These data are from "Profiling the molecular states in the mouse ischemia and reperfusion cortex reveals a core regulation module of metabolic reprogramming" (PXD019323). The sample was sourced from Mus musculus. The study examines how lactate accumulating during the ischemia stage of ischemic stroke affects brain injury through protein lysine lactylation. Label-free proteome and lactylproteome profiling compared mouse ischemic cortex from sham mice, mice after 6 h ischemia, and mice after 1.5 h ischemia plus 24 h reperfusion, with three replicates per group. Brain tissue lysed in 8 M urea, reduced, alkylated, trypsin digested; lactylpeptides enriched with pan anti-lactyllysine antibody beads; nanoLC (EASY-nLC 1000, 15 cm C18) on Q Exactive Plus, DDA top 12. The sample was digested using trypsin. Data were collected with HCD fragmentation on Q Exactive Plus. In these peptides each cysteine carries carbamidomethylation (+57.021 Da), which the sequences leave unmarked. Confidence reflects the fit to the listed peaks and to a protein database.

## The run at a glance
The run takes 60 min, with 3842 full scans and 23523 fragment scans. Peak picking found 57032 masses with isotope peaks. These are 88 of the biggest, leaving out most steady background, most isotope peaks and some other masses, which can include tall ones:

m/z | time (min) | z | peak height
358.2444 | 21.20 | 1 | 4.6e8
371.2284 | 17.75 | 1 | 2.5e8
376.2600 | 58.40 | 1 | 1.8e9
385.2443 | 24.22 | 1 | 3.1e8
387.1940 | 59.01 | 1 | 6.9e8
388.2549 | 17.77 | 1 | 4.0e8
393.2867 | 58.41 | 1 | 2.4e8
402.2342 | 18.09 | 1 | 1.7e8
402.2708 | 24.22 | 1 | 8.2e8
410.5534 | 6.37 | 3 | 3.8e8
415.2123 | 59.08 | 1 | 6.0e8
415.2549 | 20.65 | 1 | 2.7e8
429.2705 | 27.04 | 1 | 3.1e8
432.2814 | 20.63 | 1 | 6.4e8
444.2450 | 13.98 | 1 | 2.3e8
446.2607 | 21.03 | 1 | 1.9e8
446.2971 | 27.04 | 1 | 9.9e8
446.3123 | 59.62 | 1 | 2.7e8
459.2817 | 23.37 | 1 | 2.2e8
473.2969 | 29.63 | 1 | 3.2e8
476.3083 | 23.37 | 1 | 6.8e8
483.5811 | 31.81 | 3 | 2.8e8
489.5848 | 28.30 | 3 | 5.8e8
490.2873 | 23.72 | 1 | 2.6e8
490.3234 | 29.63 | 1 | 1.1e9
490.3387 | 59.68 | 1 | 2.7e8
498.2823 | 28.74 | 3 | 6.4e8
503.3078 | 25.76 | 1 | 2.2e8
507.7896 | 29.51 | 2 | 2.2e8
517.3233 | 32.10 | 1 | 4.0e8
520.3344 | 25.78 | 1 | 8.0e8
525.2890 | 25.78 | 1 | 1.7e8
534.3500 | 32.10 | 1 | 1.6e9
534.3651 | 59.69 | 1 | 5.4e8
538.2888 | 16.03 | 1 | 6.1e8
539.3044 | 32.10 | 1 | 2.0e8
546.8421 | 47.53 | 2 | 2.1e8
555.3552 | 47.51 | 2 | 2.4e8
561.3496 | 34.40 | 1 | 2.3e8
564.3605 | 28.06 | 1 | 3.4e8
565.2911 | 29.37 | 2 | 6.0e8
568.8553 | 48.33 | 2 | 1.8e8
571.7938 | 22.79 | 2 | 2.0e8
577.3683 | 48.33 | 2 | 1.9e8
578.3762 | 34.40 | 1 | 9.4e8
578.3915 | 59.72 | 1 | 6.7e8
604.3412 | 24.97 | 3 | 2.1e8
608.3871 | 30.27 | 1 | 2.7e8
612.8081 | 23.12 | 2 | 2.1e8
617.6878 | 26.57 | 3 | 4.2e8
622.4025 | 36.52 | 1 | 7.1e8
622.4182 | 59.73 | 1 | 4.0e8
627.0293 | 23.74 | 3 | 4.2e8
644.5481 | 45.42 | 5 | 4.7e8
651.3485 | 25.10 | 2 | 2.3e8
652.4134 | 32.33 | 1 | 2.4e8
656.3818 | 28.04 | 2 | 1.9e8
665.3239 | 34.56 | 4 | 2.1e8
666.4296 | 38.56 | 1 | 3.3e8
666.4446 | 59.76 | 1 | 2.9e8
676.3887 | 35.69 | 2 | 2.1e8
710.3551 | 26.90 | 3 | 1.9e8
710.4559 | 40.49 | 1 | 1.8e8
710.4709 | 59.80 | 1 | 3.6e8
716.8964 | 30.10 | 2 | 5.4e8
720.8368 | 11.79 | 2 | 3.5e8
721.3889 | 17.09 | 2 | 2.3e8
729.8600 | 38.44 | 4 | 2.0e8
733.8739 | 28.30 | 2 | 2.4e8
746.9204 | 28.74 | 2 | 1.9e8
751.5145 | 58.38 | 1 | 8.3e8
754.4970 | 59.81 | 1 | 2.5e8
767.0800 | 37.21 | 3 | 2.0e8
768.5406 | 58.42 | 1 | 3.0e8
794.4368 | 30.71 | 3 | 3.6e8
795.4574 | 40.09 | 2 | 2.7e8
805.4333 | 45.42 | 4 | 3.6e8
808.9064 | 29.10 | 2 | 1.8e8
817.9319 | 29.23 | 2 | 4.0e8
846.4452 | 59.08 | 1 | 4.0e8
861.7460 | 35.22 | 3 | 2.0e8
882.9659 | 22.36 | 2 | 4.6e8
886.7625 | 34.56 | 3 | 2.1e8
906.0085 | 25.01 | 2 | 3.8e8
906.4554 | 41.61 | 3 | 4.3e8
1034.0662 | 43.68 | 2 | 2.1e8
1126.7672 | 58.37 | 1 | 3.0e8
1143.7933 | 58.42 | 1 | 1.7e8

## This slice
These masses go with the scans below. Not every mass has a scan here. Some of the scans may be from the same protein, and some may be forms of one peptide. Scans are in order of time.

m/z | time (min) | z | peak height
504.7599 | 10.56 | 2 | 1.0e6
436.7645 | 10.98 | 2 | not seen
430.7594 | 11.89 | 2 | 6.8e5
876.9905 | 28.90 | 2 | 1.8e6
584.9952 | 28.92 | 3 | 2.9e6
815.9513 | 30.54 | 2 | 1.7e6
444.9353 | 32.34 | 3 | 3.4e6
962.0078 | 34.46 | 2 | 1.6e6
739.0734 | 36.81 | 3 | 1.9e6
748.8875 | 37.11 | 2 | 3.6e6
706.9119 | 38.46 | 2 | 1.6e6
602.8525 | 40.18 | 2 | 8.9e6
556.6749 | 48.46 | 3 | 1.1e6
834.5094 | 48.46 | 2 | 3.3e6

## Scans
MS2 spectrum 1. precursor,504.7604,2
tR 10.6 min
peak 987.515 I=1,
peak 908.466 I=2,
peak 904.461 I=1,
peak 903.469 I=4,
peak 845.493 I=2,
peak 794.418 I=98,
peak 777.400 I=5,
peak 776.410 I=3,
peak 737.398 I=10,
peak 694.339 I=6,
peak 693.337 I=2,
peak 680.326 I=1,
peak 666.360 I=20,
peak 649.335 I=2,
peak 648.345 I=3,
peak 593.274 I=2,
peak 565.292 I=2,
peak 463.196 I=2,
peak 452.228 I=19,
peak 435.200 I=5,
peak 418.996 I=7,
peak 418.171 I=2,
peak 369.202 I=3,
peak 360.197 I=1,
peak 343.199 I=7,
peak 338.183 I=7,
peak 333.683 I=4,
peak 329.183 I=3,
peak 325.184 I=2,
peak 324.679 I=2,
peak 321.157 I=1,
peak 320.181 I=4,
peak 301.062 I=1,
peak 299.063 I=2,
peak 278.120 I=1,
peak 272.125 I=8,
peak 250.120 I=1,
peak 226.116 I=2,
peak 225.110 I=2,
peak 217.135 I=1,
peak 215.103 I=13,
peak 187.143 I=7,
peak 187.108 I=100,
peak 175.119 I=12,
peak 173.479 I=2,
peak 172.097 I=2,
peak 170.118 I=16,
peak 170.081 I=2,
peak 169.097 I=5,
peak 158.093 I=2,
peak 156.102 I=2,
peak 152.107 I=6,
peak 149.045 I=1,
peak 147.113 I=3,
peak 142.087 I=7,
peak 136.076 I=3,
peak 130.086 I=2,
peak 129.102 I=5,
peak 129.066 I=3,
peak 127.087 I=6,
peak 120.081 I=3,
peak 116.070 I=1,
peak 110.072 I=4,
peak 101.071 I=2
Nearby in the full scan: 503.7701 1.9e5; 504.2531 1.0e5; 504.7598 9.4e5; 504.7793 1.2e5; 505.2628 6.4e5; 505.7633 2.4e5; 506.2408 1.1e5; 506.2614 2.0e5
Best hit: DVGAK(hib)NYR (90%)
Explained peaks:
- a2+, 187.108
- y6+, 794.418
- y4+, 666.360
- y3+, 452.228
- b2+, 215.103
- y1+, 175.119
- y5+, 737.398
- b3+, 272.125
- y2+, 338.183
- int. GAK(hib), 343.199
- y3-NH3+, 435.200
- y4++, 333.683
- int. GA, 129.066
- imm. Y, 136.076
- int. K(hib)N, 329.183
- y5++, 369.202
- y4-H2O+, 648.345
- y4-NH3+, 649.335
- int. GA-CO, 101.071
- y1-NH3+, 158.093
- y2-NH3+, 321.157

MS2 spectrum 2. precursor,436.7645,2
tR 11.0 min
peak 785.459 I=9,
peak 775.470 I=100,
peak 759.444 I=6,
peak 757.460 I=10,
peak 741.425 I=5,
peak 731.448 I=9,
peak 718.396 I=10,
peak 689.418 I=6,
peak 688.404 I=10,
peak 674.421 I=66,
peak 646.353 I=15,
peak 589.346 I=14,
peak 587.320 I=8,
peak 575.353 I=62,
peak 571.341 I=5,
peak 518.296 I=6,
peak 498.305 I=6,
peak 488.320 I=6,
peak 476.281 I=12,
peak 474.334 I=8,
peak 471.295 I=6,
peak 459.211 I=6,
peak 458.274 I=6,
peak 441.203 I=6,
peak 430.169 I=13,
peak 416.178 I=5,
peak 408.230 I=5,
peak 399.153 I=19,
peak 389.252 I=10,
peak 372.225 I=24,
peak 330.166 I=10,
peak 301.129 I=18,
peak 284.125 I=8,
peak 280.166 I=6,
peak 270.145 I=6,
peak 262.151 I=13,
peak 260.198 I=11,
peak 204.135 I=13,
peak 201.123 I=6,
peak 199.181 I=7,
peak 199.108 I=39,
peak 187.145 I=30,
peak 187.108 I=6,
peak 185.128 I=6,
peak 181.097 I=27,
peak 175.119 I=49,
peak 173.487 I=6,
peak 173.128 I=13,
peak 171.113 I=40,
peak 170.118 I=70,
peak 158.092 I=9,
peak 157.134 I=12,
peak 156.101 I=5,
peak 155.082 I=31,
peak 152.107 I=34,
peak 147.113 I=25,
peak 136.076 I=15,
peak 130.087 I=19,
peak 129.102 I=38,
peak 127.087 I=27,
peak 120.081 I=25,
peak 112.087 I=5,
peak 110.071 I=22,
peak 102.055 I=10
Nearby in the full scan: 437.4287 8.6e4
Best hit: PTVSVK(hib)R (90%)
Explained peaks:
- y6+, 775.470
- y5+, 674.421
- y4+, 575.353
- y1+, 175.119
- a2+, 171.113
- b2+, 199.108
- b2-H2O+, 181.097
- y2-NH3+, 372.225
- y2+, 389.252
- y6-H2O+, 757.460
- y1-NH3+, 158.092
- b3-H2O+, 280.166
- y3+, 488.320
- y3-NH3+, 471.295
- imm. R-NH3, 112.087

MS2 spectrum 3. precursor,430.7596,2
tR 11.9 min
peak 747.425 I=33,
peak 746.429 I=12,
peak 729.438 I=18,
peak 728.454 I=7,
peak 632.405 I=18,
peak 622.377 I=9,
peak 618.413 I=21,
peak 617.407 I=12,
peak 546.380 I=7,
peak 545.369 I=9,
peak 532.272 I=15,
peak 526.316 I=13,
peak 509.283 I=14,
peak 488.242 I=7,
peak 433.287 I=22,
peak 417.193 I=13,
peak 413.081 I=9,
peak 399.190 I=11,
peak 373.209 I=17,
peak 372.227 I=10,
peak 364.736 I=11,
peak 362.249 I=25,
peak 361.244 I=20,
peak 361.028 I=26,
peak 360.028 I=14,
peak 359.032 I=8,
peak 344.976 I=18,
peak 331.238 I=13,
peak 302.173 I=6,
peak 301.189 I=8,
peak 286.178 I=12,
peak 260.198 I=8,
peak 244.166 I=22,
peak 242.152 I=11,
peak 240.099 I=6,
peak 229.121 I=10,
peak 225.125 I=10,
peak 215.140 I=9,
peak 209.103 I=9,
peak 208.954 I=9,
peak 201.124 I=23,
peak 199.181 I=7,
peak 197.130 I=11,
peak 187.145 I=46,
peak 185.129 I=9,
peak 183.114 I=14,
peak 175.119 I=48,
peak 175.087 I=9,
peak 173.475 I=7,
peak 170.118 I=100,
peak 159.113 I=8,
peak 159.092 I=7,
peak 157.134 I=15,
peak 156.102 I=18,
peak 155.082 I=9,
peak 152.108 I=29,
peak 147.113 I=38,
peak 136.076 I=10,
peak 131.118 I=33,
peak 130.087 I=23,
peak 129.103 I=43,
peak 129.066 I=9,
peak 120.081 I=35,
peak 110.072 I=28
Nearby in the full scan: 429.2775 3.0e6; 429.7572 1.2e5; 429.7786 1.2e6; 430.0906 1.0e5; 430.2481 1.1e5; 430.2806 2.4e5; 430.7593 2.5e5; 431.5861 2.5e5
Best hit: LDSK(hib)ALK (90%)
Explained peaks:
- y1-H2O+, 129.103
- y1+, 147.113
- y6+, 747.425
- a2+, 201.124
- y1-NH3+, 130.087
- y5+, 632.405
- y3+, 331.238
- b2+, 229.121
- y4+, 545.369
- y2+, 260.198

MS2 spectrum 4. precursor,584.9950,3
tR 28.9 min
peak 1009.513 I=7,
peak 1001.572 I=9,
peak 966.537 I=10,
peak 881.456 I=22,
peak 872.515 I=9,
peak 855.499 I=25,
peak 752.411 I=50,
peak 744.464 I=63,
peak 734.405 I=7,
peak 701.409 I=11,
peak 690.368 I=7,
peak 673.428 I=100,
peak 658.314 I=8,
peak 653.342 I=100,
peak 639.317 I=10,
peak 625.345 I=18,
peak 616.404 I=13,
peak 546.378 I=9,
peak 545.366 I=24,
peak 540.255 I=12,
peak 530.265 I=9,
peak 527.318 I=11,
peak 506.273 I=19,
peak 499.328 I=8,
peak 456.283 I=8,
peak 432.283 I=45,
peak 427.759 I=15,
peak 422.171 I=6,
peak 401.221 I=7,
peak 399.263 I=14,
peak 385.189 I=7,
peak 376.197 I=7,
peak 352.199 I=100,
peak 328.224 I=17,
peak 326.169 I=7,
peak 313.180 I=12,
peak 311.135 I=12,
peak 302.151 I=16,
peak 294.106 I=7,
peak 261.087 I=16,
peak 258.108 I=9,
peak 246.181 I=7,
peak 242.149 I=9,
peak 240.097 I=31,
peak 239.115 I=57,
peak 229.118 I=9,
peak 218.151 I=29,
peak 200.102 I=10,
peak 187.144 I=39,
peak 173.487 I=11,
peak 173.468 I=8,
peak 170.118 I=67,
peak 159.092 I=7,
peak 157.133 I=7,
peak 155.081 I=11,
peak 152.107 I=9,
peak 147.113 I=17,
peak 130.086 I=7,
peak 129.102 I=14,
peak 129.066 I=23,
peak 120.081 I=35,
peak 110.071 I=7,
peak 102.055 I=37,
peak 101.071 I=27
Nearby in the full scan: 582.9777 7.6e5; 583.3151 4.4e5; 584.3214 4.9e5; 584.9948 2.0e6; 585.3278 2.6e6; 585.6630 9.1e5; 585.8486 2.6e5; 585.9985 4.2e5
Best hit: THLPGFVEQAGALK(hib)AK (90%)
Explained peaks:
- b3+, 352.199
- y6+, 673.428
- b6+, 653.342
- y7+, 744.464
- b2+, 239.115
- b7+, 752.411
- y3+, 432.283
- imm. E, 102.055
- imm. F, 120.081
- int. EQ-H2O, 240.097
- y2+, 218.151
- imm. Q, 101.071
- y8-NH3+, 855.499
- y4+, 545.366
- int. AG, 129.066
- b8+, 881.456
- b5+, 506.273
- a6+, 625.345
- int. LK(hib), 328.224
- y1+, 147.113
- int. PGF, 302.151
- y1-H2O+, 129.102
- int. ALK(hib), 399.263
- y5+, 616.404
- int. PG, 155.081
- int. QA, 200.102
- y8+, 872.515
- y9+, 1001.572
- int. PGFVE, 530.265
- int. GAL, 242.149
- int. VE, 229.118
- int. EQ, 258.108
- int. GALK(hib), 456.283
- int. PGFV, 401.221
- y1-NH3+, 130.086
- b9+, 1009.513
- imm. H, 110.071
- b7-H2O+, 734.405

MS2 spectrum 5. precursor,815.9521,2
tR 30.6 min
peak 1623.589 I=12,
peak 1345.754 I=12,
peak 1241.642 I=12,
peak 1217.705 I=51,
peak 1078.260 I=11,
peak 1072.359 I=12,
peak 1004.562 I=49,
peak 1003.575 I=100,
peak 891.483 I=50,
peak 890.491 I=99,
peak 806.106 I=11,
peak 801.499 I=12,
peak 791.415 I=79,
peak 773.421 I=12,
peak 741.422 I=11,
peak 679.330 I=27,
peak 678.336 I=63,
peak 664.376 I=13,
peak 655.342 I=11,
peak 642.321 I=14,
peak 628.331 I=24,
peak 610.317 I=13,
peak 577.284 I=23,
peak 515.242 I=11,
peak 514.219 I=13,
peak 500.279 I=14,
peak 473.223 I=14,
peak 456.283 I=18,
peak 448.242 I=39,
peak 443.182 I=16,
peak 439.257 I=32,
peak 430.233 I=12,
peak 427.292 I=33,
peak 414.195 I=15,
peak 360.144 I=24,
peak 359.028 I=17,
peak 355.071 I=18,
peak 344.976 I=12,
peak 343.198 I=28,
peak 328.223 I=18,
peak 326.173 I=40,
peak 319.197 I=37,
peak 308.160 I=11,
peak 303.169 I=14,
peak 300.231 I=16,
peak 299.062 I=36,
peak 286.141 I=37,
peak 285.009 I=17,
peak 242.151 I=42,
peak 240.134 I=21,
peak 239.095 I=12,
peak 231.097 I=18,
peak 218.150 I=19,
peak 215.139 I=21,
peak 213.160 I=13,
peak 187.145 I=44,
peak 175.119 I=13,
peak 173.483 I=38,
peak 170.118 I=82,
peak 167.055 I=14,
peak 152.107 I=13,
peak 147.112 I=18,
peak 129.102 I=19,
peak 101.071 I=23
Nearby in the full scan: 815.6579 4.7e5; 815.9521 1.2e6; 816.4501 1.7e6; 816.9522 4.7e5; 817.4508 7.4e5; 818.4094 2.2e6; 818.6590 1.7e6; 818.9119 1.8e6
Best hit: GDIQK(hib)LVITEETAK (90%)
Explained peaks:
- y9+, 1003.575
- y8+, 890.491
- y7+, 791.415
- y6+, 678.336
- y10+, 1217.705
- y4+, 448.242
- y3+, 319.197
- b3+, 286.141
- int. K(hib)LV, 427.292
- b5+, 628.331
- int. TEE, 360.144
- imm. Q, 101.071
- y5+, 577.284
- y1-H2O+, 129.102
- y2+, 218.150
- y1+, 147.112
- int. IQK(hib), 456.283
- b4+, 414.195
- int. ITEE, 473.223
- b5-H2O+, 610.317
- y11-H2O++, 664.376
- y11+, 1345.754
- y4-H2O+, 430.233
- b6+, 741.422

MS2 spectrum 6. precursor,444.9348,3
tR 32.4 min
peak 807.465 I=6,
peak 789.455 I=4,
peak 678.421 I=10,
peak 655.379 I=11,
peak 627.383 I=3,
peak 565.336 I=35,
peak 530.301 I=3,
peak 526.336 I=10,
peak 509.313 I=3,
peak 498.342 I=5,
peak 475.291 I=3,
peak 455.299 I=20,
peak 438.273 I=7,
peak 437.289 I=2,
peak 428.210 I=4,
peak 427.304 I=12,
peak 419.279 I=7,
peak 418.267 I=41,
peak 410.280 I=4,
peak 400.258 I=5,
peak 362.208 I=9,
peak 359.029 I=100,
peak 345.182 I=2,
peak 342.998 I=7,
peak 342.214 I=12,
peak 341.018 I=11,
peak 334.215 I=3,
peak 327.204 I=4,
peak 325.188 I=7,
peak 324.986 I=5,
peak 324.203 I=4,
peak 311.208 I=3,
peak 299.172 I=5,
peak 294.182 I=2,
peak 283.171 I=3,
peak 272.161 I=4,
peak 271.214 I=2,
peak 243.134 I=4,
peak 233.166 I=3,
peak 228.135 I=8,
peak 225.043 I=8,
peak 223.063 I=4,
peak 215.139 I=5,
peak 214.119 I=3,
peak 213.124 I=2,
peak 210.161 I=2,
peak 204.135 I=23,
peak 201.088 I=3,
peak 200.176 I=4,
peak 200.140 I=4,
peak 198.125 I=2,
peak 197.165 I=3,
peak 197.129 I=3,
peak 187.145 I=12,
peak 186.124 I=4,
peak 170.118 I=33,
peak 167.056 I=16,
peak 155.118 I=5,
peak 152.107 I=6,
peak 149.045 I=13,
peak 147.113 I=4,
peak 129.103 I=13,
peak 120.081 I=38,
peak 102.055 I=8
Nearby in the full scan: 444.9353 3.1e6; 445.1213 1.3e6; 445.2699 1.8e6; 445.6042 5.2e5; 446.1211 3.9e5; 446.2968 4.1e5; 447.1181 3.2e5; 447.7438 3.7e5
Best hit: KVNLAELFK(hib)GK (90%)
Explained peaks:
- y3+, 418.267
- imm. F, 120.081
- y4+, 565.336
- y2+, 204.135
- b4+, 455.299
- y1-H2O+, 129.103
- a4+, 427.304
- b3+, 342.214
- b6+, 655.379
- y5+, 678.421
- b5+, 526.336
- int. FK(hib), 362.208
- imm. E, 102.055
- int. NL, 228.135
- b4-NH3+, 438.273
- b3-NH3+, 325.188
- y6+, 807.465
- y3-H2O+, 400.258
- int. NLA, 299.172
- int. EL-CO, 215.139
- a5+, 498.342
- a2+, 200.176
- int. K(hib)G, 272.161
- b3-H2O+, 324.203
- y2-H2O+, 186.124
- int. NL-CO, 200.140
- int. VNL, 327.204
- y6-H2O+, 789.455
- y1+, 147.113
- int. EL, 243.134
- int. FK(hib)-CO, 334.215
- int. LFK(hib), 475.291
- a6+, 627.383
- y4++, 283.171
- int. VN, 214.119
- int. AE, 201.088
- b5-NH3+, 509.313
- b2-H2O+, 210.161
- b4-H2O+, 437.289

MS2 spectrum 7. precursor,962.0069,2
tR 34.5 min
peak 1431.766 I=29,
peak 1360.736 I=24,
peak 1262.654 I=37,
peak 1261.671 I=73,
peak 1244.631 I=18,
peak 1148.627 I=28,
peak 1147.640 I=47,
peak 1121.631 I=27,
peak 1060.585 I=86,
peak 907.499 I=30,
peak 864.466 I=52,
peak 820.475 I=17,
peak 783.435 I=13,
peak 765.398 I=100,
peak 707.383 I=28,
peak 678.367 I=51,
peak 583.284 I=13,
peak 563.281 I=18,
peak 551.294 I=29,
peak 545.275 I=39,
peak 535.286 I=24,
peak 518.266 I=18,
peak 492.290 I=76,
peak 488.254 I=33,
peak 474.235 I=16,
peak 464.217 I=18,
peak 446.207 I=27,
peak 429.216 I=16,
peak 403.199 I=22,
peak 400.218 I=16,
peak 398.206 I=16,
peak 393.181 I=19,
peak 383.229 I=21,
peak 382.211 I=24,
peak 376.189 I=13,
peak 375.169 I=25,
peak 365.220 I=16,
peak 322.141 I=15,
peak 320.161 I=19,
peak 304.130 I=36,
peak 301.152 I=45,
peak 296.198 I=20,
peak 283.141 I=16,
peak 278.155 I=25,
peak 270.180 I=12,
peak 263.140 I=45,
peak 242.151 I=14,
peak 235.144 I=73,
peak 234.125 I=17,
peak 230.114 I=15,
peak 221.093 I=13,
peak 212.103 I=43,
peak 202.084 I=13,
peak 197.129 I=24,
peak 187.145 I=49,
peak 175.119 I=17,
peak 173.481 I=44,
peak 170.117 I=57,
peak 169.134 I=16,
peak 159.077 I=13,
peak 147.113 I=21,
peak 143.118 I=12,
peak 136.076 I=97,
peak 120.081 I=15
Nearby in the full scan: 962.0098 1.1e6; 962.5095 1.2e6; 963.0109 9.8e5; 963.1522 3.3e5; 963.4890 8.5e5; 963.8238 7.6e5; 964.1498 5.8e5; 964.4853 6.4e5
Best hit: VYGTAAVNSPVVSWK(hib)MK (90%)
Explained peaks:
- y5+, 765.398
- imm. Y, 136.076
- y8+, 1060.585
- y3+, 492.290
- y10+, 1261.671
- a2+, 235.144
- y6+, 864.466
- y4+, 678.367
- y9+, 1147.640
- int. VNS, 301.152
- b2+, 263.140
- int. GTA-H2O, 212.103
- b6-H2O+, 545.275
- int. YGT-H2O, 304.130
- int. SWK(hib), 488.254
- y12+, 1431.766
- y12-H2O++, 707.383
- y2+, 278.155
- y11+, 1360.736
- a6+, 535.286
- int. PV, 197.129
- b4-H2O+, 403.199
- y1+, 147.113
- int. SPVV, 383.229
- int. PVV, 296.198
- b3+, 320.161
- y10-NH3+, 1244.631
- b6+, 563.281
- int. VNS-H2O, 283.141
- b5-H2O+, 474.235
- int. PV-CO, 169.134
- int. VNSP, 398.206
- int. GTA, 230.114
- int. YGT, 322.141
- int. AAV, 242.151
- int. NS, 202.084
- int. GT, 159.077
- int. YG, 221.093

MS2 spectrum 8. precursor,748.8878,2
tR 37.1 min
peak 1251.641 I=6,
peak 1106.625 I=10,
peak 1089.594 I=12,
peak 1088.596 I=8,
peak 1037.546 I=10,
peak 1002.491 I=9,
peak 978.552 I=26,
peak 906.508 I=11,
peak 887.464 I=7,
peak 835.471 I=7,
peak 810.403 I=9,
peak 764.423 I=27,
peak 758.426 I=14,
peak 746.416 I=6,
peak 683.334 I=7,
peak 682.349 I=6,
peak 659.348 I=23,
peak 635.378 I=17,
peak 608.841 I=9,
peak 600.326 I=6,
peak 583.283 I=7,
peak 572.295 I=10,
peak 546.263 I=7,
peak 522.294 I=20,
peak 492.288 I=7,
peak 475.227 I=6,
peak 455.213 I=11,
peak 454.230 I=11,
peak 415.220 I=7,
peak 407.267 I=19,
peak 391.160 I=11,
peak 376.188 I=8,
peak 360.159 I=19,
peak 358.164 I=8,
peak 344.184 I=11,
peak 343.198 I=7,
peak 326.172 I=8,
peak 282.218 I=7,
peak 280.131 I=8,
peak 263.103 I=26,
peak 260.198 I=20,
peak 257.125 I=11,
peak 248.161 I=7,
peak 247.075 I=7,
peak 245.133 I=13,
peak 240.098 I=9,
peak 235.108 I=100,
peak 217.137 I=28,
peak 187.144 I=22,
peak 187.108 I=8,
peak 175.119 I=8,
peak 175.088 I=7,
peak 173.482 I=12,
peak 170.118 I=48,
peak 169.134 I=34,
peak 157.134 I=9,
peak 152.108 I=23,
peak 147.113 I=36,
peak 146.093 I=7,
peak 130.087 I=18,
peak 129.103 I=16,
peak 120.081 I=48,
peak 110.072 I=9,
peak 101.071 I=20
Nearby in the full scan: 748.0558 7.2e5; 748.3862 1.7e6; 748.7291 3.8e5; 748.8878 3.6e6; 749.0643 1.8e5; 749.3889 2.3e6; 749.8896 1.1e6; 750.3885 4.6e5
Best hit: DFQQK(hib)ELDFIK (90%)
Explained peaks:
- a2+, 235.108
- imm. F, 120.081
- y1+, 147.113
- y6+, 764.423
- b2+, 263.103
- y7+, 978.552
- imm. Q, 101.071
- y4+, 522.294
- y2+, 260.198
- y3+, 407.267
- y1-NH3+, 130.087
- y5+, 635.378
- y1-H2O+, 129.103
- y8-NH3+, 1089.594
- b3+, 391.160
- int. K(hib)E, 344.184
- int. QQ, 257.125
- int. K(hib)ELD, 572.295
- int. K(hib)E-H2O, 326.172
- int. ELD, 358.164
- y8-H2O+, 1088.596
- int. LDF, 376.188
- int. QK(hib), 343.198
- y6-H2O+, 746.416

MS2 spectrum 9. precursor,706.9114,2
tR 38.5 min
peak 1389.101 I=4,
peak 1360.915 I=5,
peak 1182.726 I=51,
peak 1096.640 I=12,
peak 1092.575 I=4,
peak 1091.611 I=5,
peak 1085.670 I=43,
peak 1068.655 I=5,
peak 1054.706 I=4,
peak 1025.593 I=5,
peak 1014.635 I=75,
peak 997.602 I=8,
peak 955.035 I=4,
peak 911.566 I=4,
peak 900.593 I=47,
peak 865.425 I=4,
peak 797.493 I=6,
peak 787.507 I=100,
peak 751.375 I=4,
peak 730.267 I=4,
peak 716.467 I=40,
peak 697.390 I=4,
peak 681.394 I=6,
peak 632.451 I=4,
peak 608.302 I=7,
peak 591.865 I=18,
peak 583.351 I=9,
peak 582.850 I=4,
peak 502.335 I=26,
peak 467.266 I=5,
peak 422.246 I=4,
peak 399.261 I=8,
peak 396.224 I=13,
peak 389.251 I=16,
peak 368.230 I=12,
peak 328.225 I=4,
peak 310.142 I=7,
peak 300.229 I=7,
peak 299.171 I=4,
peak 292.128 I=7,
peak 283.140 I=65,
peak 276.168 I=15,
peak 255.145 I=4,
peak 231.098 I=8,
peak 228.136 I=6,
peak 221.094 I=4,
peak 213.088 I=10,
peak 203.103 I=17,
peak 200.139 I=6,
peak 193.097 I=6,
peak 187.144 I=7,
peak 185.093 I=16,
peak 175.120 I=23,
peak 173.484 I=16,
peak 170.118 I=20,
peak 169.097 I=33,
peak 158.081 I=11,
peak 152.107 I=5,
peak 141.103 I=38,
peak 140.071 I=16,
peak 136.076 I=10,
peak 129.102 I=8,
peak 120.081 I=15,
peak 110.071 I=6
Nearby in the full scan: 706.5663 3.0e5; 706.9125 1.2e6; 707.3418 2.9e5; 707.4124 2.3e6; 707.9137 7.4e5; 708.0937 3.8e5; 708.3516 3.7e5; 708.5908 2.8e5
Best hit: ETPANLAK(hib)LLTR (45%); alternatively ETPANLAK(hib)ILTR (45%)
Explained peaks for the leading candidate:
- y6+, 787.507
- y8+, 1014.635
- int. PAN, 283.140
- y10+, 1182.726
- y7+, 900.593
- y9+, 1085.670
- y5+, 716.467
- int. PA-CO, 141.103
- int. PA, 169.097
- y4+, 502.335
- y1+, 175.120
- y10++, 591.865
- a2+, 203.103
- y3+, 389.251
- y2+, 276.168
- int. PANL, 396.224
- b2-H2O+, 213.088
- y10-NH3++, 583.351
- y8-NH3+, 997.602
- b2+, 231.098
- int. LAK(hib), 399.261
- b6-H2O+, 608.302
- int. K(hib)L-CO, 300.229
- b3-H2O+, 310.142
- int. NL-CO, 200.139
- int. PANLAK(hib), 681.394
- int. NL, 228.136
- y9-NH3+, 1068.655
- int. PANLA, 467.266
- int. ANL, 299.171
- int. K(hib)L, 328.225

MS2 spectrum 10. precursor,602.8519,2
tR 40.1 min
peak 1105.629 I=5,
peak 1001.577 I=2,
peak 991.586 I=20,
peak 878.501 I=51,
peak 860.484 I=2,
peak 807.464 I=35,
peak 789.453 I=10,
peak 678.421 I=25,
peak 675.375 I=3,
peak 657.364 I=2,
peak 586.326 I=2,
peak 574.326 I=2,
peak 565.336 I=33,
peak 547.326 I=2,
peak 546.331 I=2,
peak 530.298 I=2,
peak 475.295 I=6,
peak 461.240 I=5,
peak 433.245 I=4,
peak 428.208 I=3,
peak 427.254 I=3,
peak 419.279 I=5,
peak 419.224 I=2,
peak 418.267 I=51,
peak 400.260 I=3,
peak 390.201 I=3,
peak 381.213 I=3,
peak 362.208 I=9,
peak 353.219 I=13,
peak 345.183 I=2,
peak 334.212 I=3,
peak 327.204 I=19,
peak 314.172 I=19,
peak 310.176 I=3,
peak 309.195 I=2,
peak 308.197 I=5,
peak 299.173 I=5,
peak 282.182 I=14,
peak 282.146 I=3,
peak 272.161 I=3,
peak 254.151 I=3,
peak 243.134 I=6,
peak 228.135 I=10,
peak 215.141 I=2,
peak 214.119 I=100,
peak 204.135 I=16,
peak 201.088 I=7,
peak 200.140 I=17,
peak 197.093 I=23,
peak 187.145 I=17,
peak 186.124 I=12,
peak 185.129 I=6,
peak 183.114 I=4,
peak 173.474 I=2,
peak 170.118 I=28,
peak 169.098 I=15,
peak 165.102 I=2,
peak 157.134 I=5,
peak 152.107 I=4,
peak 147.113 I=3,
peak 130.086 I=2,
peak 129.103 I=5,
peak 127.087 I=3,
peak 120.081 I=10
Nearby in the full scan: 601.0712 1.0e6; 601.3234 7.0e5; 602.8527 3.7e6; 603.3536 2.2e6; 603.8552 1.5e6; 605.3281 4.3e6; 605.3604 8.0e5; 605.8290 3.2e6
Compared with scan 6, the neutral mass is about 128.09 Da lighter. Recurring here: scan 6's y1+, y2+, y3+, y4+, y5+ and y6+. Moved by the same mass: scan 6's b3+ to 214.119 (b2+ here), b4+ to 327.204 (b3+ here).
Best hit: VNLAELFK(hib)GK (90%)
Explained peaks:
- b2+, 214.119
- y7+, 878.501
- y3+, 418.267
- y6+, 807.464
- y4+, 565.336
- y5+, 678.421
- b2-NH3+, 197.093
- y8+, 991.586
- b3+, 327.204
- int. LAE, 314.172
- int. NL-CO, 200.140
- y2+, 204.135
- a2+, 186.124
- int. NL, 228.135
- y6-H2O+, 789.453
- imm. F, 120.081
- int. FK(hib), 362.208
- int. AE, 201.088
- int. LFK(hib), 475.295
- int. EL, 243.134
- int. LA, 185.129
- int. NLA, 299.173
- int. AELF, 461.240
- int. LA-CO, 157.134
- y9+, 1105.629
- y1-H2O+, 129.103
- y1+, 147.113
- b4-NH3+, 381.213
- int. FK(hib)-CO, 334.212
- int. LAEL, 427.254
- int. ELF, 390.201
- y3-H2O+, 400.260
- int. K(hib)G, 272.161
- b3-NH3+, 310.176
- b8+, 1001.577
- y7-H2O+, 860.484
- y4-H2O+, 547.326
- y1-NH3+, 130.086
- b3-H2O+, 309.195
- int. EL-CO, 215.141

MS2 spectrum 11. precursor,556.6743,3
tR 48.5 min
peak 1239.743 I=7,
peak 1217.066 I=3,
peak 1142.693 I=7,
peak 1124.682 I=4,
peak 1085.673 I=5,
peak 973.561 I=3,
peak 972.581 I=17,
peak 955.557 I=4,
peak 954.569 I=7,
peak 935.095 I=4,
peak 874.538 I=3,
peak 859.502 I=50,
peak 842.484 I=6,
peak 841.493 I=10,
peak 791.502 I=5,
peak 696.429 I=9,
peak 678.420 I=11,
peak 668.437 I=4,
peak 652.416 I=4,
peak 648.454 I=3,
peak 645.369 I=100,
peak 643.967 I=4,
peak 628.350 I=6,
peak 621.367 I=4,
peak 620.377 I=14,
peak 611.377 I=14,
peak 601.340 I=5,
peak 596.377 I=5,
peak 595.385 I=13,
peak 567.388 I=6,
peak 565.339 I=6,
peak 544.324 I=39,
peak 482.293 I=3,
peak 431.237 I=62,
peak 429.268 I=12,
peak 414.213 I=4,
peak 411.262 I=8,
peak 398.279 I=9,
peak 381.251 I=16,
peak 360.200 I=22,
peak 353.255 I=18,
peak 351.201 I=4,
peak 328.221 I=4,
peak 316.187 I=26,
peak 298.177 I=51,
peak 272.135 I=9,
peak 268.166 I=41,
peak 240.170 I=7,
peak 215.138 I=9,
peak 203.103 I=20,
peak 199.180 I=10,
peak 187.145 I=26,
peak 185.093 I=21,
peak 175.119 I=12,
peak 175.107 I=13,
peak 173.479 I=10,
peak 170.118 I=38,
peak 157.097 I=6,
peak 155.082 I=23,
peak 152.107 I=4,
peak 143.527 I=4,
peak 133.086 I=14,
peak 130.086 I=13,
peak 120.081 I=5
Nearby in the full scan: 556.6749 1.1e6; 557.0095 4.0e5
Best hit: TTLLPGLLK(hib)TIAANR (90%)
Explained peaks:
- y6+, 645.369
- y4+, 431.237
- b3-H2O+, 298.177
- y7+, 859.502
- int. LPG, 268.166
- y5+, 544.324
- int. TL-CO, 187.145
- b3+, 316.187
- int. PG, 155.082
- y3+, 360.200
- b2-H2O+, 185.093
- b2+, 203.103
- y8+, 972.581
- int. LLPG, 381.251
- y11++, 620.377
- a2+, 175.107
- int. PGLLK(hib), 595.385
- y1+, 175.119
- b4+, 429.268
- b7-H2O+, 678.420
- y7-H2O+, 841.493
- b7+, 696.429
- y2-NH3+, 272.135
- int. TL, 215.138
- b4-H2O+, 411.262
- y10+, 1142.693
- y8-H2O+, 954.569
- y11+, 1239.743
- b6-H2O+, 565.339
- b8-H2O+, 791.502
- y9+, 1085.673
- y8-NH3+, 955.557
- int. LK(hib), 328.221
- a7+, 668.437
- y4-NH3+, 414.213

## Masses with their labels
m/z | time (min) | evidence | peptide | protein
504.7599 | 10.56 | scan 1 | DVGAK(hib)NYR | Farsb
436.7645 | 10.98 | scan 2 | PTVSVK(hib)R | Farsb
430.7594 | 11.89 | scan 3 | LDSK(hib)ALK | Ppp1r9a
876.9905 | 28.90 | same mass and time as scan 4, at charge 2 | THLPGFVEQAGALK(hib)AK | Prdx5
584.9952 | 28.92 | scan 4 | THLPGFVEQAGALK(hib)AK | Prdx5
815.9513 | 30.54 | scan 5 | GDIQK(hib)LVITEETAK | Farsb
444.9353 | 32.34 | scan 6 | KVNLAELFK(hib)GK | Prdx5
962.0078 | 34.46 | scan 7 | VYGTAAVNSPVVSWK(hib)MK | Ctnna2
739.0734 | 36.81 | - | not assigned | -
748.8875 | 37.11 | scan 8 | DFQQK(hib)ELDFIK | Ppp1r9a
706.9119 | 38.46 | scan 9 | ETPANLAK(hib)LLTR (I or L uncertain) | Farsb
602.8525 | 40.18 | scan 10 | VNLAELFK(hib)GK | Prdx5
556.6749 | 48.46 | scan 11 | TTLLPGLLK(hib)TIAANR | Farsb
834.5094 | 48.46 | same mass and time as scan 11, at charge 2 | TTLLPGLLK(hib)TIAANR | Farsb

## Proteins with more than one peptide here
- Scans 1, 2, 5, 9 and 11: 5 peptides of Phenylalanine--tRNA ligase beta subunit (Farsb, Q9WUA2). These scans cover residues 2-8, 103-116, 322-333, 452-466 and 488-495 of its 589 residues.
- Scans 3 and 8: 2 peptides of Neurabin-1 (Ppp1r9a, H3BJD6). These scans cover residues 774-784 and 879-885 of its 1292 residues.
- Scans 4, 6 and 10: 3 peptides of Peroxiredoxin-5, mitochondrial (Prdx5, P99029). These scans cover residues 71-81 and 99-114 of its 210 residues.